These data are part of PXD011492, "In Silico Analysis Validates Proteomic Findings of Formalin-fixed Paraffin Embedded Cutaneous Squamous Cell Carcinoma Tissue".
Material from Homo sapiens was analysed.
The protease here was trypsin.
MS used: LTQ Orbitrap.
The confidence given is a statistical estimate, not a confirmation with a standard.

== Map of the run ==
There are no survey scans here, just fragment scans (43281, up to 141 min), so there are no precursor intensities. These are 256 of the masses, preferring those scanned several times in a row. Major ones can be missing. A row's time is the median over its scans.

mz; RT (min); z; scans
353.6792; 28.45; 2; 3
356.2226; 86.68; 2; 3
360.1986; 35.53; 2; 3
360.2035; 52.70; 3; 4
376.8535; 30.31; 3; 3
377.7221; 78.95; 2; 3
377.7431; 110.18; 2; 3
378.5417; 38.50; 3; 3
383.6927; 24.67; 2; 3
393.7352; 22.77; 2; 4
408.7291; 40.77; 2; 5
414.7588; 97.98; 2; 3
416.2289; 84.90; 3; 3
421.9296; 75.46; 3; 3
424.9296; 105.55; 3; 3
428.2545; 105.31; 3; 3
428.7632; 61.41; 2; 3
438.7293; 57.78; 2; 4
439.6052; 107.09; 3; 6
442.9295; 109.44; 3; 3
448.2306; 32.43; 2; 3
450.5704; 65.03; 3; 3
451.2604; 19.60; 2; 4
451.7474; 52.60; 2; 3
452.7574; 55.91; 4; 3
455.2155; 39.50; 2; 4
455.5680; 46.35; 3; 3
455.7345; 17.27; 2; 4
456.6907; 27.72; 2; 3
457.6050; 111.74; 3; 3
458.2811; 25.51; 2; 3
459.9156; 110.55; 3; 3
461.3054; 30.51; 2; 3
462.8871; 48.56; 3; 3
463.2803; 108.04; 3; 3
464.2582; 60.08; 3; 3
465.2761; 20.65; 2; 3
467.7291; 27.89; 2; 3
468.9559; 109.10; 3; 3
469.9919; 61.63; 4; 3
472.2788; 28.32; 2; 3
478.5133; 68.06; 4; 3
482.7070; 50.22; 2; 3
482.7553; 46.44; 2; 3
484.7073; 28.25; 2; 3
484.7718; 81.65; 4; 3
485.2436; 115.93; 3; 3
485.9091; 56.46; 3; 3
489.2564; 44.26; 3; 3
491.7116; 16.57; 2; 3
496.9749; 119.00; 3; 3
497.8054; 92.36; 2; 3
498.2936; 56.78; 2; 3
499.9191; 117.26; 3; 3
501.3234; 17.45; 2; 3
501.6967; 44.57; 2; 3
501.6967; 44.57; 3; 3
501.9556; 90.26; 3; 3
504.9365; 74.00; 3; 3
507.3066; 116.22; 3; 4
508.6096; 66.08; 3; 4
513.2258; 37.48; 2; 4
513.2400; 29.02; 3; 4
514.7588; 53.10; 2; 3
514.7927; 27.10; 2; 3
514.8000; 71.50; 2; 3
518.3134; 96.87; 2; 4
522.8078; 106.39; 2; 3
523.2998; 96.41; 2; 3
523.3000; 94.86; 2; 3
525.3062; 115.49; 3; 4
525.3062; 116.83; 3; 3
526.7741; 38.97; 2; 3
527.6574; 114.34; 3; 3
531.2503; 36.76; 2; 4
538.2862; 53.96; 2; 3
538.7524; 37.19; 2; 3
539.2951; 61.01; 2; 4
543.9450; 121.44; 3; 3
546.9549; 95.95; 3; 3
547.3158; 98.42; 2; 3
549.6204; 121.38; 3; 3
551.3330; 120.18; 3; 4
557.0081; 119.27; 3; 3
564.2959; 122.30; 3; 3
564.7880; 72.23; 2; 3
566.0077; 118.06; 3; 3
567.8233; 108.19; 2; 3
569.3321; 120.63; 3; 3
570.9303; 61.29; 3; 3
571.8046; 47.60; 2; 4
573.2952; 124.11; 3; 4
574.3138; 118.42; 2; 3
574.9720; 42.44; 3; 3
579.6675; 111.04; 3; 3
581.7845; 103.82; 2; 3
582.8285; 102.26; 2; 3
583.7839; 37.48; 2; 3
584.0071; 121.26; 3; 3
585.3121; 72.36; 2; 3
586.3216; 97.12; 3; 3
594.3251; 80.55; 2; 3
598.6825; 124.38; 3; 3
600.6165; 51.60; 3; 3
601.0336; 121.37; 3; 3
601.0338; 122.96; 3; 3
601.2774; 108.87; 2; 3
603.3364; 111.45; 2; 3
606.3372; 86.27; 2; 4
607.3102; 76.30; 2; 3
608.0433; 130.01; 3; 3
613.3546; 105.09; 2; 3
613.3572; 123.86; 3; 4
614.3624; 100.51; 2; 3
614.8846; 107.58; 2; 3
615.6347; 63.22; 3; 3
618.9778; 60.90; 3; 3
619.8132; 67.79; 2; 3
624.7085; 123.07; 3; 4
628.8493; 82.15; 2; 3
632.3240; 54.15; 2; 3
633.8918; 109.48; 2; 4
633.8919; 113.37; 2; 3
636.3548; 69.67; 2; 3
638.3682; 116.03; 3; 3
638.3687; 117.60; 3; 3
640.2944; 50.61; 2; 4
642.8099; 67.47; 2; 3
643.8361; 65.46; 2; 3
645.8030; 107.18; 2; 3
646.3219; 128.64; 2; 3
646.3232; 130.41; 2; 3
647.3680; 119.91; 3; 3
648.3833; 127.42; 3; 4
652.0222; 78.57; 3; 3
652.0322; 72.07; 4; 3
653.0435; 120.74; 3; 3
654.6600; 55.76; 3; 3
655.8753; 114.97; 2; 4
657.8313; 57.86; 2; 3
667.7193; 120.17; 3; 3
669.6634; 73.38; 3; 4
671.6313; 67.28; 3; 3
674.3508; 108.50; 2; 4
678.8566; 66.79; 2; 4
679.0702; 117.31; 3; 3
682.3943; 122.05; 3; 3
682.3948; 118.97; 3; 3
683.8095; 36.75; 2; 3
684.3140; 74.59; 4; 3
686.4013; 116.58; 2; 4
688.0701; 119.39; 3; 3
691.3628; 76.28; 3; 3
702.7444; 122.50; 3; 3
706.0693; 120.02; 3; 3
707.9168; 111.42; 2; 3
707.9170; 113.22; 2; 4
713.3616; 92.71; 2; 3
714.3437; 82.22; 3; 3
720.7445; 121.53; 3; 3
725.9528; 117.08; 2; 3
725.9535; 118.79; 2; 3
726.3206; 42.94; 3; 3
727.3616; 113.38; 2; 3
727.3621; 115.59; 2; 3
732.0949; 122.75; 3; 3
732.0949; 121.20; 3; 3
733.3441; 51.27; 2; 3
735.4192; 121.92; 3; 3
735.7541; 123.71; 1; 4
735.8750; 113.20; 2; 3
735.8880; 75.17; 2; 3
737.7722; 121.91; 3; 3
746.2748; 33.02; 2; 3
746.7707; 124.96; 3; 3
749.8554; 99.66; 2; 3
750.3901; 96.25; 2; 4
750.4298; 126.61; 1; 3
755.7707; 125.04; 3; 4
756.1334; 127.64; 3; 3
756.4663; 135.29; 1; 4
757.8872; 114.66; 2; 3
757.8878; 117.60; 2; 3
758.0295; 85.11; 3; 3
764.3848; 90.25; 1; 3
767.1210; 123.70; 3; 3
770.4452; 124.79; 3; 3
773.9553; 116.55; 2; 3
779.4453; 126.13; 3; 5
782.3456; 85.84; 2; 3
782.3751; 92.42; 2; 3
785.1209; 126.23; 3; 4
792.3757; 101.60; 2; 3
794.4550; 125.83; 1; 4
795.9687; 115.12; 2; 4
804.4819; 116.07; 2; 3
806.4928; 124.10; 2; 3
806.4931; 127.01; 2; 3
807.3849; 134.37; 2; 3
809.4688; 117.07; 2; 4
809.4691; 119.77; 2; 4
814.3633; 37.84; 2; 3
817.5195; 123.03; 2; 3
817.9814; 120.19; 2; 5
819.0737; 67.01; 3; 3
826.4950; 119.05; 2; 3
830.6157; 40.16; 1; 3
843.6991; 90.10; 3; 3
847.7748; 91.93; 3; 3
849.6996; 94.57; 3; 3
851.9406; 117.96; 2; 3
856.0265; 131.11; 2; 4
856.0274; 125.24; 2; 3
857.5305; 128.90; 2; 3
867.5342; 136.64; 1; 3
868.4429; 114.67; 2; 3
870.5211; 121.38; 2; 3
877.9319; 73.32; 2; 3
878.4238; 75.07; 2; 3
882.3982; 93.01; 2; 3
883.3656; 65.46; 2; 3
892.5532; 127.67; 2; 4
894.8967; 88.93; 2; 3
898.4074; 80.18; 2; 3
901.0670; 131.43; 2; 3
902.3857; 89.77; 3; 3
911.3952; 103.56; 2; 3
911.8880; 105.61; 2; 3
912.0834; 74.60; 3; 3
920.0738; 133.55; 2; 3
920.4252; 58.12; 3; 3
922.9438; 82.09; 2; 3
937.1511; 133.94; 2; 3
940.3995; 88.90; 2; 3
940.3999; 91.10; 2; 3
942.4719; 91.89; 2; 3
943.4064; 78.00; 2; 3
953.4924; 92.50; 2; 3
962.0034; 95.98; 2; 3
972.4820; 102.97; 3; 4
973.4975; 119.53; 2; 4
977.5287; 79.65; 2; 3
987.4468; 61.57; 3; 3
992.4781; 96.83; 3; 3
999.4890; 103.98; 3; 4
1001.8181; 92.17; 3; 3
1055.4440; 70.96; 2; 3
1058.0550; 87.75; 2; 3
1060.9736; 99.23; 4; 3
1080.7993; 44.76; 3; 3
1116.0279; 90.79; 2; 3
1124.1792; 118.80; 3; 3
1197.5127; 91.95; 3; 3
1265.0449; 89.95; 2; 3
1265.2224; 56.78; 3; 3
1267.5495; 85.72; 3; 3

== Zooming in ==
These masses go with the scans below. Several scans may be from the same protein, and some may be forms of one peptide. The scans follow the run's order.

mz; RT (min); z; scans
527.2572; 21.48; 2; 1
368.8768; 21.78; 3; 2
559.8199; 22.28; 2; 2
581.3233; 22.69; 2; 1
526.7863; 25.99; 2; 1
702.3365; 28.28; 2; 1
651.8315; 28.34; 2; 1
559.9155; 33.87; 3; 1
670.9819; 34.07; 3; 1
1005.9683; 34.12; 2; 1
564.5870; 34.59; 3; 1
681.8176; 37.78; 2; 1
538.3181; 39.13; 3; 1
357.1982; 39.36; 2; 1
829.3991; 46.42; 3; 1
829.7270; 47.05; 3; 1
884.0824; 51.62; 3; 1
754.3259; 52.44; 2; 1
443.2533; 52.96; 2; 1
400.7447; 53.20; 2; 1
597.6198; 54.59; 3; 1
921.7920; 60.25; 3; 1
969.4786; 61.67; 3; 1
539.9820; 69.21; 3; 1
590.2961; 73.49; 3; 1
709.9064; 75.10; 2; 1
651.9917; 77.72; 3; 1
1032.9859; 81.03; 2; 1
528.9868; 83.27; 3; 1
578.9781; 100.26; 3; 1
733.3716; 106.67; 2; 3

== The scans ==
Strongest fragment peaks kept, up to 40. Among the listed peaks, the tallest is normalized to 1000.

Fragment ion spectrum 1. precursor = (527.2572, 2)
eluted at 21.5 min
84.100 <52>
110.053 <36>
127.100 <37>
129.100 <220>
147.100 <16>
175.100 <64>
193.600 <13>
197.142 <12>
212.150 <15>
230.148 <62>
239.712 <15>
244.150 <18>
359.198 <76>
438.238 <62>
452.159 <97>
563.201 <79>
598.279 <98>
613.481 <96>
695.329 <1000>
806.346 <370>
Annotated peaks:
230.148,b2
359.198,b3
438.238,y3
598.279,y4
695.329,y5
806.346,y6-H2O
What it could be: {"TKEPC(cam)H(cam)PK": "low, 55%"}

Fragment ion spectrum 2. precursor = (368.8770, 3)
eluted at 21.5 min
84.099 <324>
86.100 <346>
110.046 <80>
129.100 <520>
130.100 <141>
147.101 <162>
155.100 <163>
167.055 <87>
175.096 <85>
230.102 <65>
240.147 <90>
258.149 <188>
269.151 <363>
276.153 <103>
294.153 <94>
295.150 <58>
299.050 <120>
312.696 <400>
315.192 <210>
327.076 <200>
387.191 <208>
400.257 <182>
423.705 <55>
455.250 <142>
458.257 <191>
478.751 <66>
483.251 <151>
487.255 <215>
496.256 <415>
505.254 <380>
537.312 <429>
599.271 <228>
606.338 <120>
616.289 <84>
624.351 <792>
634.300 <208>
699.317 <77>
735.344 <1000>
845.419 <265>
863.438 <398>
Annotated peaks:
129.100,y1-H2O
276.153,y2
423.705,y7-NH3 2+
505.254,y4
616.289,y5-H2O
634.300,y5
735.344,y6
863.438,y7
What it could be: {"LKKTETQEK": "very high, 99%"}

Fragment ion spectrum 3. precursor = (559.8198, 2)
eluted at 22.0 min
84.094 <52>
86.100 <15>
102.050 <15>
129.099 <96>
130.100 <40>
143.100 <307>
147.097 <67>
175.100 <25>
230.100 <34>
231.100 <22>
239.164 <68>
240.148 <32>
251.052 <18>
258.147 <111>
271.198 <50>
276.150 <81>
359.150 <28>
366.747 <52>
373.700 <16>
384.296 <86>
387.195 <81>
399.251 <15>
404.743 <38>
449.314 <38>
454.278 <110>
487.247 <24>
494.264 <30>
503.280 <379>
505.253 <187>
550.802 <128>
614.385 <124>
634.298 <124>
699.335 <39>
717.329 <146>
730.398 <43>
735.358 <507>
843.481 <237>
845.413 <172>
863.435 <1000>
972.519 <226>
Compared with scan 2, the neutral mass is about 14.02 Da heavier. Recurring here: scan 2's y2, y4, y5, y6 and y7.
Annotated peaks:
258.147,y2-H2O
276.150,y2
359.150,internal ETQ
384.296,b3
387.195,y3-NH3
487.247,y4-H2O
494.264,y8-H2O 2+
503.280,y8 2+
505.253,y4
550.802,precursor-H2O 2+
614.385,b5
634.298,y5
717.329,y6-H2O
735.358,y6
843.481,b7
845.413,y7-H2O
863.435,y7
972.519,b8
What it could be: {"LK(me)KTETQEK": "high, 90%"}

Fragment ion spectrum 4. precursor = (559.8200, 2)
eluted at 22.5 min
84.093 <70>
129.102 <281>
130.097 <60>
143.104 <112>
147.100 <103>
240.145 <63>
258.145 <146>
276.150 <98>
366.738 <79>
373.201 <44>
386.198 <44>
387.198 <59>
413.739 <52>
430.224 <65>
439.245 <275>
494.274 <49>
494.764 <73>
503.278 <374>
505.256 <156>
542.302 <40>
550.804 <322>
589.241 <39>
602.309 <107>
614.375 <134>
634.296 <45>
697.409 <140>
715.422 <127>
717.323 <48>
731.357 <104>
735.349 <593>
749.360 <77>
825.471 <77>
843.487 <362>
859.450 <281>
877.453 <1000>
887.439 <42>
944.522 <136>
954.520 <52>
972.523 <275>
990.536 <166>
The same precursor as scan 3. A modification may sit on another residue here, which would move the fragments between the two sites. The peaks in common include scan 3's b5, b7, b8, y2, y4, y5, y6 and y8 2+.
Annotated peaks:
129.102,y1-H2O
258.145,y2-H2O
276.150,y2
373.201,internal K(me)TE
386.198,y3-H2O
413.739,b7-NH3 2+
430.224,y7-H2O 2+
494.274,y8-H2O 2+
494.764,y8-NH3 2+
503.278,y8 2+
505.256,y4
550.804,precursor-H2O 2+
614.375,b5
634.296,y5
697.409,b6-H2O
715.422,b6
717.323,y6-H2O
735.349,y6
825.471,b7-H2O
843.487,b7
859.450,y7-H2O
877.453,y7
954.520,b8-H2O
972.523,b8
What it could be: {"LKK(me)TETQEK": "high, 90%"}

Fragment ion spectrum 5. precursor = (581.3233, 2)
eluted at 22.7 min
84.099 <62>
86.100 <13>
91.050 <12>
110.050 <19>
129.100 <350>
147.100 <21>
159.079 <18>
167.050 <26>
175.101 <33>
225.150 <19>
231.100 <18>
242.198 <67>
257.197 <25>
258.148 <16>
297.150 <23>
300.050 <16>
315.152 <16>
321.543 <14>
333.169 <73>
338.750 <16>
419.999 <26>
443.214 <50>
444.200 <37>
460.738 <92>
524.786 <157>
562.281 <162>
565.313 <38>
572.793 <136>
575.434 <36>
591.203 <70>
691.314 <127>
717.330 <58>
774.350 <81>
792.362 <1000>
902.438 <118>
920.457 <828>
Against scan 2, this peptide measures about 57.02 Da heavier. Moved by the same mass: that scan's y2 to 333.169, y4 to 562.281, y5 to 691.314, y6 to 792.362, y7 to 920.457.
Annotated peaks:
129.100,y1-H2O
257.197,internal KK
333.169,y2
443.214,y3-H2O
444.200,y3-NH3
460.738,y7 2+
524.786,y8 2+
562.281,y4
691.314,y5
774.350,y6-H2O
792.362,y6
902.438,y7-H2O
920.457,y7
What it could be: {"LKKTETQE(cam)K": "moderate, 75%"}

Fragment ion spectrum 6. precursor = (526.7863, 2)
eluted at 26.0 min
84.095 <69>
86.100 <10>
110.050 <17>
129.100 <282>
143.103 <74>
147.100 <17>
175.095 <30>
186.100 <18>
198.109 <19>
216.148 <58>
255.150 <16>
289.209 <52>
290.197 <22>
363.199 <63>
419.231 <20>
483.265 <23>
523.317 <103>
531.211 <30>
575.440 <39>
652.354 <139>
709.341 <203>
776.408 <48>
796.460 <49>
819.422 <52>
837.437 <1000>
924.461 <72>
Annotated peaks:
419.231,y6 2+
709.341,y5
819.422,y6-H2O
837.437,y6
924.461,y7
What it could be: {"KSKEYIER": "low, 40%", "KTLNAGAYSK": "very low, 10%"}

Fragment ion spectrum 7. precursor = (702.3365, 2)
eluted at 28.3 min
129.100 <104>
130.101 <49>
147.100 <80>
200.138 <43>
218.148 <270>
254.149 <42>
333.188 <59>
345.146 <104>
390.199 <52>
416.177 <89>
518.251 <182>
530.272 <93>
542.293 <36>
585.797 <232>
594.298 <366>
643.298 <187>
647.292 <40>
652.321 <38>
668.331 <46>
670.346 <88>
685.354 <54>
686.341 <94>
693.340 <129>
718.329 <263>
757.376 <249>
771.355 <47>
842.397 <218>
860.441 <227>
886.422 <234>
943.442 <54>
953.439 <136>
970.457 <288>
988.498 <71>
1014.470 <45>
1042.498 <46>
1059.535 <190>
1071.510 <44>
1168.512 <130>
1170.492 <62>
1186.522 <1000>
Annotated peaks:
129.100,y1-H2O
390.199,y3
518.251,y4
647.292,y5
668.331,b6-H2O
686.341,b6
718.329,y6
757.376,b7
886.422,b8
1014.470,b9
What it could be: {"KQQEATAEQENK": "high, 90%"}

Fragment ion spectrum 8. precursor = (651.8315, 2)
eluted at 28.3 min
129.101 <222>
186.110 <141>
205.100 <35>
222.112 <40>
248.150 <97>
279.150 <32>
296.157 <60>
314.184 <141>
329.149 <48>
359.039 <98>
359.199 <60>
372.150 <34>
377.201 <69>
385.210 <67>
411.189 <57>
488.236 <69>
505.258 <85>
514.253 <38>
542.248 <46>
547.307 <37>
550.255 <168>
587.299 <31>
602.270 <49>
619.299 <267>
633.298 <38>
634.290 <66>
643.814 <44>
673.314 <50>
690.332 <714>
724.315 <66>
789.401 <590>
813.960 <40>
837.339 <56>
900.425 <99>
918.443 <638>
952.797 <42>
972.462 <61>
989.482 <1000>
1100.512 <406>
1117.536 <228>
Annotated peaks:
129.101,y1-H2O
314.184,b3
372.150,internal NQE
377.201,y3
385.210,b4
488.236,y4-NH3
505.258,y4
514.253,b5
602.270,y5-NH3
619.299,y5
673.314,y6-NH3
690.332,y6
789.401,y7
900.425,y8-H2O
918.443,y8
972.462,y9-NH3
989.482,y9
1100.512,y10-NH3
1117.536,y10
What it could be: {"GKQAEVANQETK": "very high, 99%"}

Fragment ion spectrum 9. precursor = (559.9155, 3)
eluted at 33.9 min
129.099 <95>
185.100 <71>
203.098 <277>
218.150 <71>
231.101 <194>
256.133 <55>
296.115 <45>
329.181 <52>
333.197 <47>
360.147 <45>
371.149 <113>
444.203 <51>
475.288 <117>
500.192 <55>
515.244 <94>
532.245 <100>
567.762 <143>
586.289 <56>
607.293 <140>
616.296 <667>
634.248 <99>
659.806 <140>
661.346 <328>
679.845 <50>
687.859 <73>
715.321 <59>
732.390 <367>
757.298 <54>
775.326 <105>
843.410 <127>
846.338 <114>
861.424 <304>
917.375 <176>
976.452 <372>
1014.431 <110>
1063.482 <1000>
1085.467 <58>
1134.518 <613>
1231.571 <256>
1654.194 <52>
Annotated peaks:
203.098,a2
218.150,y2
329.181,y3-H2O
444.203,internal GEKE
475.288,y4
500.192,internal PASDE
532.245,y10 2+
567.762,y11 2+
616.296,y12 2+
659.806,y13 2+
661.346,y6
715.321,y14-H2O 2+
732.390,y7
843.410,y8-H2O
861.424,y8
976.452,y9
1063.482,y10
1134.518,y11
1231.571,y12
What it could be: {"TEESPASDEAGEKEAK": "very high, 99%"}

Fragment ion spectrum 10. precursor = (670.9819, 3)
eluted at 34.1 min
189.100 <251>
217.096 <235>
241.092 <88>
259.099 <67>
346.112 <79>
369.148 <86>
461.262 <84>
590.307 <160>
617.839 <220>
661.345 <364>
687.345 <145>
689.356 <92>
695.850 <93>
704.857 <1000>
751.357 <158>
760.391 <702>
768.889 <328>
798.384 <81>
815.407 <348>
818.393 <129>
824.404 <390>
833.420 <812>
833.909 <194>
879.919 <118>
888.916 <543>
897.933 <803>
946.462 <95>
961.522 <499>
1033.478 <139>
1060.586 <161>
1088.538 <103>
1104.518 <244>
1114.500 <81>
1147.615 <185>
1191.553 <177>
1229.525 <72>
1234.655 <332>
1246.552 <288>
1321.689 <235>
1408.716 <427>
Annotated peaks:
461.262,y4
590.307,y5
617.839,y11 2+
661.345,y12 2+
695.850,y13-H2O 2+
704.857,y13 2+
768.889,y14 2+
815.407,y7-H2O
824.404,y15-H2O 2+
833.420,y15 2+
888.916,y16-H2O 2+
897.933,y16 2+
961.522,y8
1060.586,y9
1147.615,y10
1234.655,y11
1321.689,y12
1408.716,y13
What it could be: {"SEEEQSSSSVKKDETNVK": "very high, 99%"}

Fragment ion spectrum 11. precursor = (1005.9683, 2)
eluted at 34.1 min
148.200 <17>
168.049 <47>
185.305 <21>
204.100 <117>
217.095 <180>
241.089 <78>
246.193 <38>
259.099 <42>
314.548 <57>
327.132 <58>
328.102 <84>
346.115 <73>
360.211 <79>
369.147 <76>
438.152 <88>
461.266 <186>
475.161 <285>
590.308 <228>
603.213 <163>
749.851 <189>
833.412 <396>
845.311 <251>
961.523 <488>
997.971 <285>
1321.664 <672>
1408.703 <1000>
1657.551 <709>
The same neutral mass as scan 10, at another charge and at about the same time. Shared peaks include that scan's y4, y5, y8, y12, y13 and y15 2+.
Annotated peaks:
346.115,b3
461.266,y4
475.161,b4
590.308,y5
603.213,b5
833.412,y15 2+
961.523,y8
1321.664,y12
1408.703,y13
What it could be: {"SEEEQSSSSVKKDETNVK": "high, 90%"}

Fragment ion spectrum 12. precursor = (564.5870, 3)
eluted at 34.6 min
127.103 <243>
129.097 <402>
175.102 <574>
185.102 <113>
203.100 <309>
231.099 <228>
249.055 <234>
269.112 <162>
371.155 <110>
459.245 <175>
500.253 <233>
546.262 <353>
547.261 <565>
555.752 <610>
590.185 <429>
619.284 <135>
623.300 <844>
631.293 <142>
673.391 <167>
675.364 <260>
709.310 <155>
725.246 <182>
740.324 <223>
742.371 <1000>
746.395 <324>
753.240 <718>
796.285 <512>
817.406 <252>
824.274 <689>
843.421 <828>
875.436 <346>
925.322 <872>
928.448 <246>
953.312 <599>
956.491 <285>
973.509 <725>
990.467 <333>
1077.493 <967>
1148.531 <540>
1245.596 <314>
Compared with scan 9, the neutral mass is about 14.01 Da heavier. Moved by the same mass: that scan's y6 to 675.364, y7 to 746.395, y8 to 875.436, y9 to 990.467, y10 to 1077.493.
Annotated peaks:
203.100,a2
231.099,b2
371.155,internal PASD
623.300,y12 2+
675.364,y6
746.395,y7
875.436,y8
990.467,y9
1077.493,y10
1148.531,y11
1245.596,y12
What it could be: {"TEESPASDEAGEK(me)EAK": "moderate, 65%", "TEESPASDEAGE(me)KEAK": "very low, 10%", "TEESPASDEAGEKE(me)AK": "very low, 10%", "TEESPASDEAGEKEAK(me)": "very low, 5%"}

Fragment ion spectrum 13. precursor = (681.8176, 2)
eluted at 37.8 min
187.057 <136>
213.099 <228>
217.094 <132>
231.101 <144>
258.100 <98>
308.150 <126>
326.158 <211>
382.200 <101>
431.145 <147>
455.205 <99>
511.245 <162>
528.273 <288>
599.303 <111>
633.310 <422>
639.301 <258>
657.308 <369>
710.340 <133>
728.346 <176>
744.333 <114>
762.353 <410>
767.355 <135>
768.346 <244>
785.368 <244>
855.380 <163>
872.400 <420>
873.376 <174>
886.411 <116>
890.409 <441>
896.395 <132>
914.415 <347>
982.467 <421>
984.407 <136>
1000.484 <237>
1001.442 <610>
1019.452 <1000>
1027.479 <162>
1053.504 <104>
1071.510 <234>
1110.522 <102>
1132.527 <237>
Annotated peaks:
308.150,y6-H2O 2+
455.205,b4-H2O
528.273,internal QEK(me)Q
633.310,y6
744.333,y7-H2O
762.353,y7
872.400,y8-H2O
873.376,y8-NH3
890.409,y8
982.467,b8-H2O
1000.484,b8
1001.442,y9-H2O
1019.452,y9
1053.504,b9-H2O
1071.510,b9
1110.522,b10-H2O
1132.527,y10
What it could be: {"ETIEQEK(me)QAGES": "high, 85%"}

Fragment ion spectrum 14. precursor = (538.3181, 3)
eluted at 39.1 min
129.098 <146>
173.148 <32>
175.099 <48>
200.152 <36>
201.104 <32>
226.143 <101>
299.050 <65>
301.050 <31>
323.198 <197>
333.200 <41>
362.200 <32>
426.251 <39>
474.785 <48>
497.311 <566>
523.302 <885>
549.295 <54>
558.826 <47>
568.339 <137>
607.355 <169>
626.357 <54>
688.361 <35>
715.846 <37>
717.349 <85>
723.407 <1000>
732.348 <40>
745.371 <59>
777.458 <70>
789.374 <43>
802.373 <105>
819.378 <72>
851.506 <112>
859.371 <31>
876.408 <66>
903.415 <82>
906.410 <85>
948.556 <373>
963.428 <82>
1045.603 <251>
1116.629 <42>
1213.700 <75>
Annotated peaks:
333.200,b7 2+
426.251,y7 2+
474.785,y8 2+
497.311,b5
523.302,y9 2+
549.295,internal PPKPE
558.826,b11 2+
568.339,b6
607.355,b12 2+
626.357,y5
723.407,y6
851.506,y7
948.556,y8
1045.603,y9
1116.629,b11
1213.700,b12
What it could be: {"LSAKPAPPKPEPKPR": "moderate, 65%", "LSAKPAPPKPEPRPK": "very low, 30%"}

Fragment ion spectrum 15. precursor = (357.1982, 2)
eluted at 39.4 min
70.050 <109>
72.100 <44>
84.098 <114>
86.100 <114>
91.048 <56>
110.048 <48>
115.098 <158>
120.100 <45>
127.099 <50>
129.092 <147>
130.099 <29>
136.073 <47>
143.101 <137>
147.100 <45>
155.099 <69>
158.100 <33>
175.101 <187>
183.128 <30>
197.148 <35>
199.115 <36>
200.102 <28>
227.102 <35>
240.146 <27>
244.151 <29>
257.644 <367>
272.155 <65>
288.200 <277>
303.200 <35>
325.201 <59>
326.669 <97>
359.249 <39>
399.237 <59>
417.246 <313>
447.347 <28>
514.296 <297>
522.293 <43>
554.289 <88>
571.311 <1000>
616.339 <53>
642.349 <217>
Annotated peaks:
200.102,b3
227.102,internal PE
288.200,y2
399.237,y3-H2O
417.246,y3
514.296,y4
554.289,y5-NH3
571.311,y5
642.349,y6
What it could be: {"AAGPELR": "very high, 99%"}

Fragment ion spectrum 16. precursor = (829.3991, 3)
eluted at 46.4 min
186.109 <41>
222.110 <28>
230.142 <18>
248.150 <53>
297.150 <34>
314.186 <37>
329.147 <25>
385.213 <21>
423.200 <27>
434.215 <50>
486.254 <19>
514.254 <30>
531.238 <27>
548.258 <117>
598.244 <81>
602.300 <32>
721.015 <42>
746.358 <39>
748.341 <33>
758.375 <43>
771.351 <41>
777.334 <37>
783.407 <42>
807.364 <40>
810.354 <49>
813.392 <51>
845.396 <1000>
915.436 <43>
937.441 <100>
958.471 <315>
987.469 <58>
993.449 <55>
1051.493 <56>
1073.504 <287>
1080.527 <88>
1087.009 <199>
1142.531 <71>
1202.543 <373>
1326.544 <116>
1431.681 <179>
Relative to scan 8, this peptide measures about 1183.53 Da heavier. The peaks in common include scan 8's b3, b4 and b5.
Annotated peaks:
297.150,b3-NH3
314.186,b3
385.213,b4
423.200,y8 2+
434.215,y4
486.254,internal KEDL
514.254,b5
531.238,y5-NH3
548.258,y5
598.244,internal PAENGE
748.341,y7
845.396,y8
937.441,y17 2+
958.471,y9
1051.493,y19 2+
1073.504,y10
1087.009,y20 2+
1142.531,y21-NH3 2+
1202.543,y11
1431.681,y13
What it could be: {"GKQAEVANQETKEDLPAENGETK": "very high, 99%"}

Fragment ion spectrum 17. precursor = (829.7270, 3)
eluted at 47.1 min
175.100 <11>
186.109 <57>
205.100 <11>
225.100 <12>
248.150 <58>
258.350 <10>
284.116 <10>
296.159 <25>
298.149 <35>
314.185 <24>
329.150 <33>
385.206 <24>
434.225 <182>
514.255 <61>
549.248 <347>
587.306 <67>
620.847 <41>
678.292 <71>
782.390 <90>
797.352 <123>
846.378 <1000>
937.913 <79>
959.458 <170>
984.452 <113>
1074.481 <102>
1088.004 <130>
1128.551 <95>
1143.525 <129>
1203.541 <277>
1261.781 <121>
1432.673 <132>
Compared with scan 16, this peptide measures about 0.98 Da heavier. Recurring here: scan 16's b3, b5 and y4. Shifted by that mass: that scan's y5 to 549.248, y8 to 846.378, y9 to 959.458, y10 to 1074.481, y11 to 1203.541.
Annotated peaks:
314.185,b3
434.225,y4
514.255,b5
549.248,y5
678.292,y6
846.378,y8
937.913,y17 2+
959.458,y9
1074.481,y10
1203.541,y11
1432.673,y13
What it could be: {"GKQAEVANQETKEDLPAEN(deam)GETK": "high, 90%"}

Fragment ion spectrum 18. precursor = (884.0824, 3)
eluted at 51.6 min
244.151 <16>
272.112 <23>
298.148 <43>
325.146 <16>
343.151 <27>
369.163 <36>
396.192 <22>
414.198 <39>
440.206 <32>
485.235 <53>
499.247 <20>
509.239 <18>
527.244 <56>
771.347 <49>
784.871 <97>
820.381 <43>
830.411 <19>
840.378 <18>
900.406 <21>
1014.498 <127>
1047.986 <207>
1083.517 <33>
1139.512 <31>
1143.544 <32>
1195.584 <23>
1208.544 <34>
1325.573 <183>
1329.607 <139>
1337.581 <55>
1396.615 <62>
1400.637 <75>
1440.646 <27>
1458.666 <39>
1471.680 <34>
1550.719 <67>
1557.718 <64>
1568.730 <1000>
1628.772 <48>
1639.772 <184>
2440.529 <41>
Annotated peaks:
325.146,b4-H2O
396.192,b5-H2O
414.198,b5
485.235,b6
499.247,y9-NH3 2+
527.244,internal PAESAA
784.871,y15 2+
820.381,y16 2+
830.411,y7
900.406,y8-NH3
1014.498,y9
1047.986,y21 2+
1083.517,y22 2+
1139.512,b25 2+
1143.544,y10
1329.607,y12
1400.637,y13
1471.680,y14
1550.719,y15-H2O
1568.730,y15
1639.772,y16
What it could be: {"AAEAAAAPAESAAPAAGEEPSK(me)EEGEPK": "very low, 25%"}

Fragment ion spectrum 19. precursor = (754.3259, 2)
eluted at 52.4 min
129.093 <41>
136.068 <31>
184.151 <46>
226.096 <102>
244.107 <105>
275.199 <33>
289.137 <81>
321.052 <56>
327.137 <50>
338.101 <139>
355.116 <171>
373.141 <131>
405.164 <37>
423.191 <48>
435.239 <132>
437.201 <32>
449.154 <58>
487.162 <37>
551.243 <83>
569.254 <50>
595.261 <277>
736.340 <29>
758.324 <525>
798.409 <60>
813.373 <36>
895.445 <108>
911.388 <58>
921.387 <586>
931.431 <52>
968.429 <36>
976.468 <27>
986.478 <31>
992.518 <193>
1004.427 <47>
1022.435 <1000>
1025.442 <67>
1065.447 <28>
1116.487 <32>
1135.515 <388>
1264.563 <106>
Annotated peaks:
355.116,b3-H2O
435.239,y3
487.162,internal YYC(cam)
569.254,b5-H2O
595.261,y4
758.324,y5
921.387,y6
1004.427,y7-H2O
1022.435,y7
1135.515,y8
1264.563,y9
What it could be: {"ENELTYYC(cam)C(cam)KK": "very high, 99%"}

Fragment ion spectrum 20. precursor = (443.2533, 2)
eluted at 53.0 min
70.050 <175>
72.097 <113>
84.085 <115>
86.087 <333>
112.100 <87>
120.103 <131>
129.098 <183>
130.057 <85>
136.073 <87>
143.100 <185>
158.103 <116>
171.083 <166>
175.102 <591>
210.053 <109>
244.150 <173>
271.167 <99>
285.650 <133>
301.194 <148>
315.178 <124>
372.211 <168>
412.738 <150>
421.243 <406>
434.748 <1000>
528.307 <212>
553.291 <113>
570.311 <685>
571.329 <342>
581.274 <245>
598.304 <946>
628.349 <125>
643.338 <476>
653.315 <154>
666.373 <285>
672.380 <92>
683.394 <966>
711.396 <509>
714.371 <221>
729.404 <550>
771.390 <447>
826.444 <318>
Annotated peaks:
315.178,b3
434.748,precursor-NH3 2+
570.311,a5
571.329,y4
581.274,b5-NH3
598.304,b5
672.380,y5
683.394,a6
711.396,b6
729.404,y6
What it could be: {"RGTPWLR": "very high, 99%"}

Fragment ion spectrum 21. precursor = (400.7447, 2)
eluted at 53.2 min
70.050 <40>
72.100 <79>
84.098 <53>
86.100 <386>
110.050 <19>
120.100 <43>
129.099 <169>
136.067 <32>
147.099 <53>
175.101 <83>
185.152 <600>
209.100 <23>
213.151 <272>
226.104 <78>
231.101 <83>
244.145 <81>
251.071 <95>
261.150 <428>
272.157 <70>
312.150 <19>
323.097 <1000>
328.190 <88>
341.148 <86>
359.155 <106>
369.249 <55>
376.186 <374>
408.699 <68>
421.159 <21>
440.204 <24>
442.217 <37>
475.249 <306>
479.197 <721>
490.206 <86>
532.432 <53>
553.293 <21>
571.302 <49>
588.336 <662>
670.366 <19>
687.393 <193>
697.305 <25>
Annotated peaks:
359.155,y3-NH3
376.186,y3
475.249,y4
571.302,y5-NH3
588.336,y5
670.366,y6-NH3
687.393,y6
What it could be: {"IVLVDNK": "high, 85%"}

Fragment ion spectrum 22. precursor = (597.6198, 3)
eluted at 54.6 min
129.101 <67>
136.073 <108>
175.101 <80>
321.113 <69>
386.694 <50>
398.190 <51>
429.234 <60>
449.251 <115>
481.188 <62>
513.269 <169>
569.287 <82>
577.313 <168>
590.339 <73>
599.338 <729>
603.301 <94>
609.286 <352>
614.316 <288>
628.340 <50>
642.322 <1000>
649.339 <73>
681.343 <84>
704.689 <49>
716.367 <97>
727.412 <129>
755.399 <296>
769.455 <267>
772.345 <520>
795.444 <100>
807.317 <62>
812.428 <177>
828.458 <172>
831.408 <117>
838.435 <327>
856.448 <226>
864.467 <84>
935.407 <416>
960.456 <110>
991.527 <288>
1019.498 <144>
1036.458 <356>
Annotated peaks:
129.101,y1-H2O
449.251,y3
513.269,b4
609.286,y4
642.322,b5
755.399,b6
772.345,y5
828.458,a7
838.435,b7-H2O
856.448,b7
935.407,y6
1019.498,b8
1036.458,y7
What it could be: {"LRENELTYYC(cam)C(cam)K(me)K": "high, 90%"}

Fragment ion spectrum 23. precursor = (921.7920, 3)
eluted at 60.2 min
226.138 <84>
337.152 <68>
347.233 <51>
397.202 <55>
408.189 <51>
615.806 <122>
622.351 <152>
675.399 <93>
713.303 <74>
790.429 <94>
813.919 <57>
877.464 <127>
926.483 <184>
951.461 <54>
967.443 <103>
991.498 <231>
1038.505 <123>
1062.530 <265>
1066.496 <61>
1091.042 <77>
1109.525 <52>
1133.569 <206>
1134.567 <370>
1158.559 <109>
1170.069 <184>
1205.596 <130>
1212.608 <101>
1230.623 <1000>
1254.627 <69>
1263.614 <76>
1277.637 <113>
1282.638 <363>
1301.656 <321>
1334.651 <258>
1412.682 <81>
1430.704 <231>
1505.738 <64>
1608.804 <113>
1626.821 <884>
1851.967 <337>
Annotated peaks:
337.152,b4-NH3
347.233,y3
397.202,internal PVEA
408.189,b5-NH3
615.806,y12 2+
622.351,internal PKPVEA
675.399,y6
790.429,y7
813.919,y16 2+
877.464,y8
926.483,y18 2+
991.498,y9
1062.530,y10
1091.042,y21 2+
1133.569,y11
1134.567,y22 2+
1170.069,y23 2+
1205.596,y24 2+
1212.608,y12-H2O
1230.623,y12
1282.638,y26 2+
1301.656,y13
1412.682,y14-H2O
1430.704,y14
1608.804,y16-H2O
1626.821,y16
1851.967,y18
What it could be: {"AQGPAASAEEPKPVEAPAANSDQTVTVK": "very high, 99%"}

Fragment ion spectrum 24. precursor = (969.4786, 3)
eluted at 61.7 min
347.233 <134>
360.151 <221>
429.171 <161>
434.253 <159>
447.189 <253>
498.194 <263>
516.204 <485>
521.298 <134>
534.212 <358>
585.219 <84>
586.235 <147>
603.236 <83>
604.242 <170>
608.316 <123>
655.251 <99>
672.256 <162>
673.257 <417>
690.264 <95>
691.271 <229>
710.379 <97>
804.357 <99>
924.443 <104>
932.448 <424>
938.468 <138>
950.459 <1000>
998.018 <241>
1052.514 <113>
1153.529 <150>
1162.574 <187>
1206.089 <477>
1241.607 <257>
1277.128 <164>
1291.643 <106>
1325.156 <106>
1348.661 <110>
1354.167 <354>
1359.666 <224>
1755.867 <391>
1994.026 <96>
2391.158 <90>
Annotated peaks:
998.018,y19 2+
1162.574,y22 2+
1206.089,y23 2+
1241.607,y24 2+
1277.128,y25 2+
1354.167,y27 2+
1359.666,y13
1755.867,y17
What it could be: {"AQGPAASAEEPK(me)PVEAPAANSDQTVTVKE": "low, 40%"}

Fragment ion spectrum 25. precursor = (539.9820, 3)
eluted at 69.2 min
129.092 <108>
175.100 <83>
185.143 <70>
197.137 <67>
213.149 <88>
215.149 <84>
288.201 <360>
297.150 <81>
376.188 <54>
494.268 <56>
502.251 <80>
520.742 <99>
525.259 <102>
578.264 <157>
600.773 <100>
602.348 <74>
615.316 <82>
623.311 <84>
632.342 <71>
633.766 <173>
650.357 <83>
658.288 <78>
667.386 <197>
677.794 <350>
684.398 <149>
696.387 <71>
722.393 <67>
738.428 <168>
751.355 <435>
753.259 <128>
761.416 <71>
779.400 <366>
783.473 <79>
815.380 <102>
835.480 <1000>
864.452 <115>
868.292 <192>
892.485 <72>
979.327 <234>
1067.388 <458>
Annotated peaks:
650.357,y6-NH3
667.386,y6
684.398,b7
738.428,y7
783.473,b8
835.480,y8
What it could be: {"AKVTLNGVPAQPLGPR": "high, 90%"}

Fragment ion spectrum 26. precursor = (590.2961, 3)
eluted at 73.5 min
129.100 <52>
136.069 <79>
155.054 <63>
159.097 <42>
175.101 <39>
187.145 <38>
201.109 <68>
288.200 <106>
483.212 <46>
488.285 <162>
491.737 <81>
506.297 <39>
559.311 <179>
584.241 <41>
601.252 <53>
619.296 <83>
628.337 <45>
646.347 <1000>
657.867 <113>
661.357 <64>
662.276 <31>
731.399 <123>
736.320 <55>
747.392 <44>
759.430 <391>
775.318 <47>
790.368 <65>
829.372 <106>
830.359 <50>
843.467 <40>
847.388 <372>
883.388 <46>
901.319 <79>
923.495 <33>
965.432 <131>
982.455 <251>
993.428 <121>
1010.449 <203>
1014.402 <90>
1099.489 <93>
Annotated peaks:
288.200,y2
488.285,y4
559.311,y5
628.337,y6-H2O
646.347,y6
759.430,y7
790.368,b7
829.372,b8-H2O
830.359,b8-NH3
847.388,b8
982.455,a9
993.428,b9-NH3
1010.449,b9
What it could be: {"VFDK(me)DGNGYISAAELR": "very low, 30%"}

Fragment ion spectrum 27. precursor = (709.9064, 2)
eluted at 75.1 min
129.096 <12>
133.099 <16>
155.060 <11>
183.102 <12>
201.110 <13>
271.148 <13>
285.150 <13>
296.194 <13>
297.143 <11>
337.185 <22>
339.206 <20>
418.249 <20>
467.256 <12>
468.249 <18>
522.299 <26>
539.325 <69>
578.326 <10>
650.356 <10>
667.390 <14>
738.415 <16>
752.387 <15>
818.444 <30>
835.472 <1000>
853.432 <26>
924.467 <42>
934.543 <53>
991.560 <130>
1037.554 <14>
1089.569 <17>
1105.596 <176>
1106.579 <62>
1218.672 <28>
Compared with scan 25, this peptide measures about 199.13 Da lighter. Recurring here: scan 25's y6, y7 and y8.
Annotated peaks:
296.194,b3-H2O
418.249,y8 2+
467.256,b5-H2O
468.249,b5-NH3
522.299,y5-NH3
539.325,y5
650.356,y6-NH3
667.390,y6
738.415,y7
818.444,y8-NH3
835.472,y8
934.543,y9
991.560,y10
1105.596,y11
1218.672,y12
What it could be: {"VTLNGVPAQPLGPR": "very high, 99%"}

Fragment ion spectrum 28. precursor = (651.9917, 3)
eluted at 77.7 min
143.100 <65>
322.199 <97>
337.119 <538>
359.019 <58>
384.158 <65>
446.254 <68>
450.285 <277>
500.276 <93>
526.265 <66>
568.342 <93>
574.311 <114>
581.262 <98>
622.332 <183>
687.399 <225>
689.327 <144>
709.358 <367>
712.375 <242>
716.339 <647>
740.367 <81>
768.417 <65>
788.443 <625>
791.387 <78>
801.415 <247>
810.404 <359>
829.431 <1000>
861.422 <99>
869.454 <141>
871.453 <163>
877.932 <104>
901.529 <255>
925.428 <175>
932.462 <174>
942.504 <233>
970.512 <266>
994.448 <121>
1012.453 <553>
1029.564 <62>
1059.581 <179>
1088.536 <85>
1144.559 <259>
Annotated peaks: none made
What it could be: unknown

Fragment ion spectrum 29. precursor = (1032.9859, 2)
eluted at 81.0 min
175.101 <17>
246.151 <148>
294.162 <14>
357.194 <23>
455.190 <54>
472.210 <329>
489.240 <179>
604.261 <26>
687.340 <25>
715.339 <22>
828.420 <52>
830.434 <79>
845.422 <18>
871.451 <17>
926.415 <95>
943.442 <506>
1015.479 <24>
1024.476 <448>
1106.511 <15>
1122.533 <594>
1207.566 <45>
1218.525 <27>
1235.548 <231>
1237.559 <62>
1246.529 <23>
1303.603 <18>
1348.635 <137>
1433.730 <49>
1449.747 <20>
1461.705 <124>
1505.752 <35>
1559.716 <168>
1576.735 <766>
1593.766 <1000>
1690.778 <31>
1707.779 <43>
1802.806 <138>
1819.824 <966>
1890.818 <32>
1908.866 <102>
Annotated peaks:
246.151,y2
357.194,b3
455.190,b4-NH3
472.210,b4
489.240,y4
604.261,y5
687.340,a7
715.339,b7
828.420,b8
830.434,y7
926.415,b9-NH3
943.442,b9
1024.476,precursor-NH3 2+
1106.511,b10
1122.533,y9
1218.525,b11-NH3
1235.548,b11
1237.559,y10
1348.635,b12
1461.705,b13
1559.716,b14-NH3
1576.735,b14
1593.766,y14
1690.778,y15-H2O
1802.806,b16-NH3
1819.824,b16
1908.866,y17
What it could be: {"RAEDGSVIDYELIDQDAR": "very high, 99%"}

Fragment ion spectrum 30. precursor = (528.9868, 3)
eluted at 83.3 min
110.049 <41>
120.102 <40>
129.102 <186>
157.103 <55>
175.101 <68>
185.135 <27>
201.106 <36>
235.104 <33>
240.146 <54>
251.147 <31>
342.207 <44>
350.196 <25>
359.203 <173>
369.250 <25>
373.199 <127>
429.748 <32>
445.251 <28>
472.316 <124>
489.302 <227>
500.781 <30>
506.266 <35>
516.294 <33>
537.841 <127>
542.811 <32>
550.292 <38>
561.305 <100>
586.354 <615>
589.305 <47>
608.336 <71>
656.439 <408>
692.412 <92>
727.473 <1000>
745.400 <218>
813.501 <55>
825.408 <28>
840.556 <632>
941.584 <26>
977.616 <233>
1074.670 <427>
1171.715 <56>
Annotated peaks:
129.102,a2
251.147,internal HL
342.207,y3-NH3
373.199,b7 2+
429.748,b8 2+
445.251,internal PPHL
472.316,y4
489.302,y9 2+
500.781,b10 2+
537.841,y10 2+
586.354,y11 2+
608.336,b6
656.439,y6
727.473,y7
745.400,b7
840.556,y8
977.616,y9
1074.670,y10
1171.715,y11
What it could be: {"GVEKPPHLAALILAR": "very high, 99%"}

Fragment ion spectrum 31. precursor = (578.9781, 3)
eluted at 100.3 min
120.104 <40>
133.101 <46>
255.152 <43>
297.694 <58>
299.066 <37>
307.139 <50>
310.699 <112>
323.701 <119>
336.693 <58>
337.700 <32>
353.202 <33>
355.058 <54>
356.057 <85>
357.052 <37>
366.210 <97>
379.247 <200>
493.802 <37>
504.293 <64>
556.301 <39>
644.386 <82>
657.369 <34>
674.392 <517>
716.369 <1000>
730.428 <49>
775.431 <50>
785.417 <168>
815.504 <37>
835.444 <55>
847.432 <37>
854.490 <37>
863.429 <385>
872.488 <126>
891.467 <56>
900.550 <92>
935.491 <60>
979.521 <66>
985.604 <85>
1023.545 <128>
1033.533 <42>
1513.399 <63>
Annotated peaks:
337.700,y6 2+
504.293,b4
657.369,y6-NH3
674.392,y6
716.369,b6
775.431,y7
854.490,y8-H2O
863.429,b7
872.488,y8
What it could be: {"IRSFPDFPTPGVVFR": "high, 90%"}

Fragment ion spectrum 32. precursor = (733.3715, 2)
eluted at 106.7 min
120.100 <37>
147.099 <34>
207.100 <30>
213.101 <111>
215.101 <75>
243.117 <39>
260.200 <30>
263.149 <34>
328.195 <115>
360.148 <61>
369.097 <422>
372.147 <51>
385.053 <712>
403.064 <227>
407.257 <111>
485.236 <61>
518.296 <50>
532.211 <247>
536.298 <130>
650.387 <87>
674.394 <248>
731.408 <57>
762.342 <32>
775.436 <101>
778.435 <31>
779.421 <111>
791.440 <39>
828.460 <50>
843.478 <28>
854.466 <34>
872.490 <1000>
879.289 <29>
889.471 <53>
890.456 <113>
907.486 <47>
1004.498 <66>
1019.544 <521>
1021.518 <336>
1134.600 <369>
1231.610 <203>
Relative to scan 31, the neutral mass is about 269.18 Da lighter. The peaks in common include scan 31's y6, y7 and y8.
Annotated peaks:
674.394,y6
775.436,y7
872.490,y8
1134.600,y10
What it could be: {"SFPDFPTPGVVFR": "high, 90%"}

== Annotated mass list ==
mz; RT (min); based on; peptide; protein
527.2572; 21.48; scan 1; TKEPC(cam)H(cam)PK (uncertain); SPRR1A (or a close relative), if the peptide is right
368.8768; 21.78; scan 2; LKKTETQEK; TMSB4X (or a close relative)
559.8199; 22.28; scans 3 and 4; LK(me)KTETQEK; TMSB4X (or a close relative)
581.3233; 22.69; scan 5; LKKTETQE(cam)K (uncertain); TMSB4X (or a close relative), if the peptide is right
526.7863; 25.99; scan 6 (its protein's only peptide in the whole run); KSKEYIER (only a guess); CCP110, if the peptide is right (rests on one peptide)
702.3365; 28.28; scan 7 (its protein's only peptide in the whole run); KQQEATAEQENK; TCHP (rests on one peptide)
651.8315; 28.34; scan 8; GKQAEVANQETK; HMGN1
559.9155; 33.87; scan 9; TEESPASDEAGEKEAK; HMGN1
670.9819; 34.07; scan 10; SEEEQSSSSVKKDETNVK; HNRNPC
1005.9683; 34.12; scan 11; SEEEQSSSSVKKDETNVK; HNRNPC
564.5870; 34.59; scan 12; TEESPASDEAGEK(me)EAK (site uncertain); HMGN1
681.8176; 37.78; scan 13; ETIEQEK(me)QAGES; TMSB4X
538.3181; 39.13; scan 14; LSAKPAPPKPEPKPR (uncertain); HMGN3, if the peptide is right
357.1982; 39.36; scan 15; AAGPELR; QNG1
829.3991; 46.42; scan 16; GKQAEVANQETKEDLPAENGETK; HMGN1
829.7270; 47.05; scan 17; GKQAEVANQETKEDLPAEN(deam)GETK; HMGN1
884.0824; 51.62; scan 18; AAEAAAAPAESAAPAAGEEPSK(me)EEGEPK (only a guess); BASP1, if the peptide is right
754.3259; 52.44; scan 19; ENELTYYC(cam)C(cam)KK; CD59
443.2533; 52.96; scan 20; RGTPWLR; TYMP
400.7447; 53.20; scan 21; IVLVDNK; JCHAIN
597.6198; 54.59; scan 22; LRENELTYYC(cam)C(cam)K(me)K; CD59
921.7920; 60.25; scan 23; AQGPAASAEEPKPVEAPAANSDQTVTVK; BASP1
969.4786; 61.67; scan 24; AQGPAASAEEPK(me)PVEAPAANSDQTVTVKE (only a guess); BASP1, if the peptide is right
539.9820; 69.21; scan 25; AKVTLNGVPAQPLGPR; ICAM1
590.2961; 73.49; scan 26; VFDK(me)DGNGYISAAELR (only a guess); CALM1, if the peptide is right
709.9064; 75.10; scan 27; VTLNGVPAQPLGPR; ICAM1
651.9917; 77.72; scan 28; not assigned; -
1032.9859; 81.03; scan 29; RAEDGSVIDYELIDQDAR; ANXA2
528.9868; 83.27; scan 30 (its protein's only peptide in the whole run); GVEKPPHLAALILAR; CMAS (rests on one peptide)
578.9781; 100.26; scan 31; IRSFPDFPTPGVVFR; APRT
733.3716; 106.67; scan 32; SFPDFPTPGVVFR; APRT

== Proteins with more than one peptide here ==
- Scans 2, 3, 4 and 13: 2 peptides of Thymosin beta-4 (TMSB4X, P62328). These scans cover residues 18-26 and 33-44 of its 44 residues. 1 of the peptides could also come from a close relative. Scan 5 may belong here too.
- Scans 8, 9, 12, 16 and 17: 3 peptides of Non-histone chromosomal protein HMG-14 (HMGN1, P05114). These scans cover residues 60-98 of its 100 residues.
- Scans 19 and 22: 2 peptides of CD59 glycoprotein (CD59, P13987). These scans cover residues 79-91 of its 128 residues.
- Scans 25 and 27: 2 peptides of Intercellular adhesion molecule 1 (ICAM1, P05362). These scans cover residues 338-353 of its 532 residues.
- Scans 31 and 32: 2 peptides of Adenine phosphoribosyltransferase (APRT, P07741). These scans cover residues 13-27 of its 180 residues.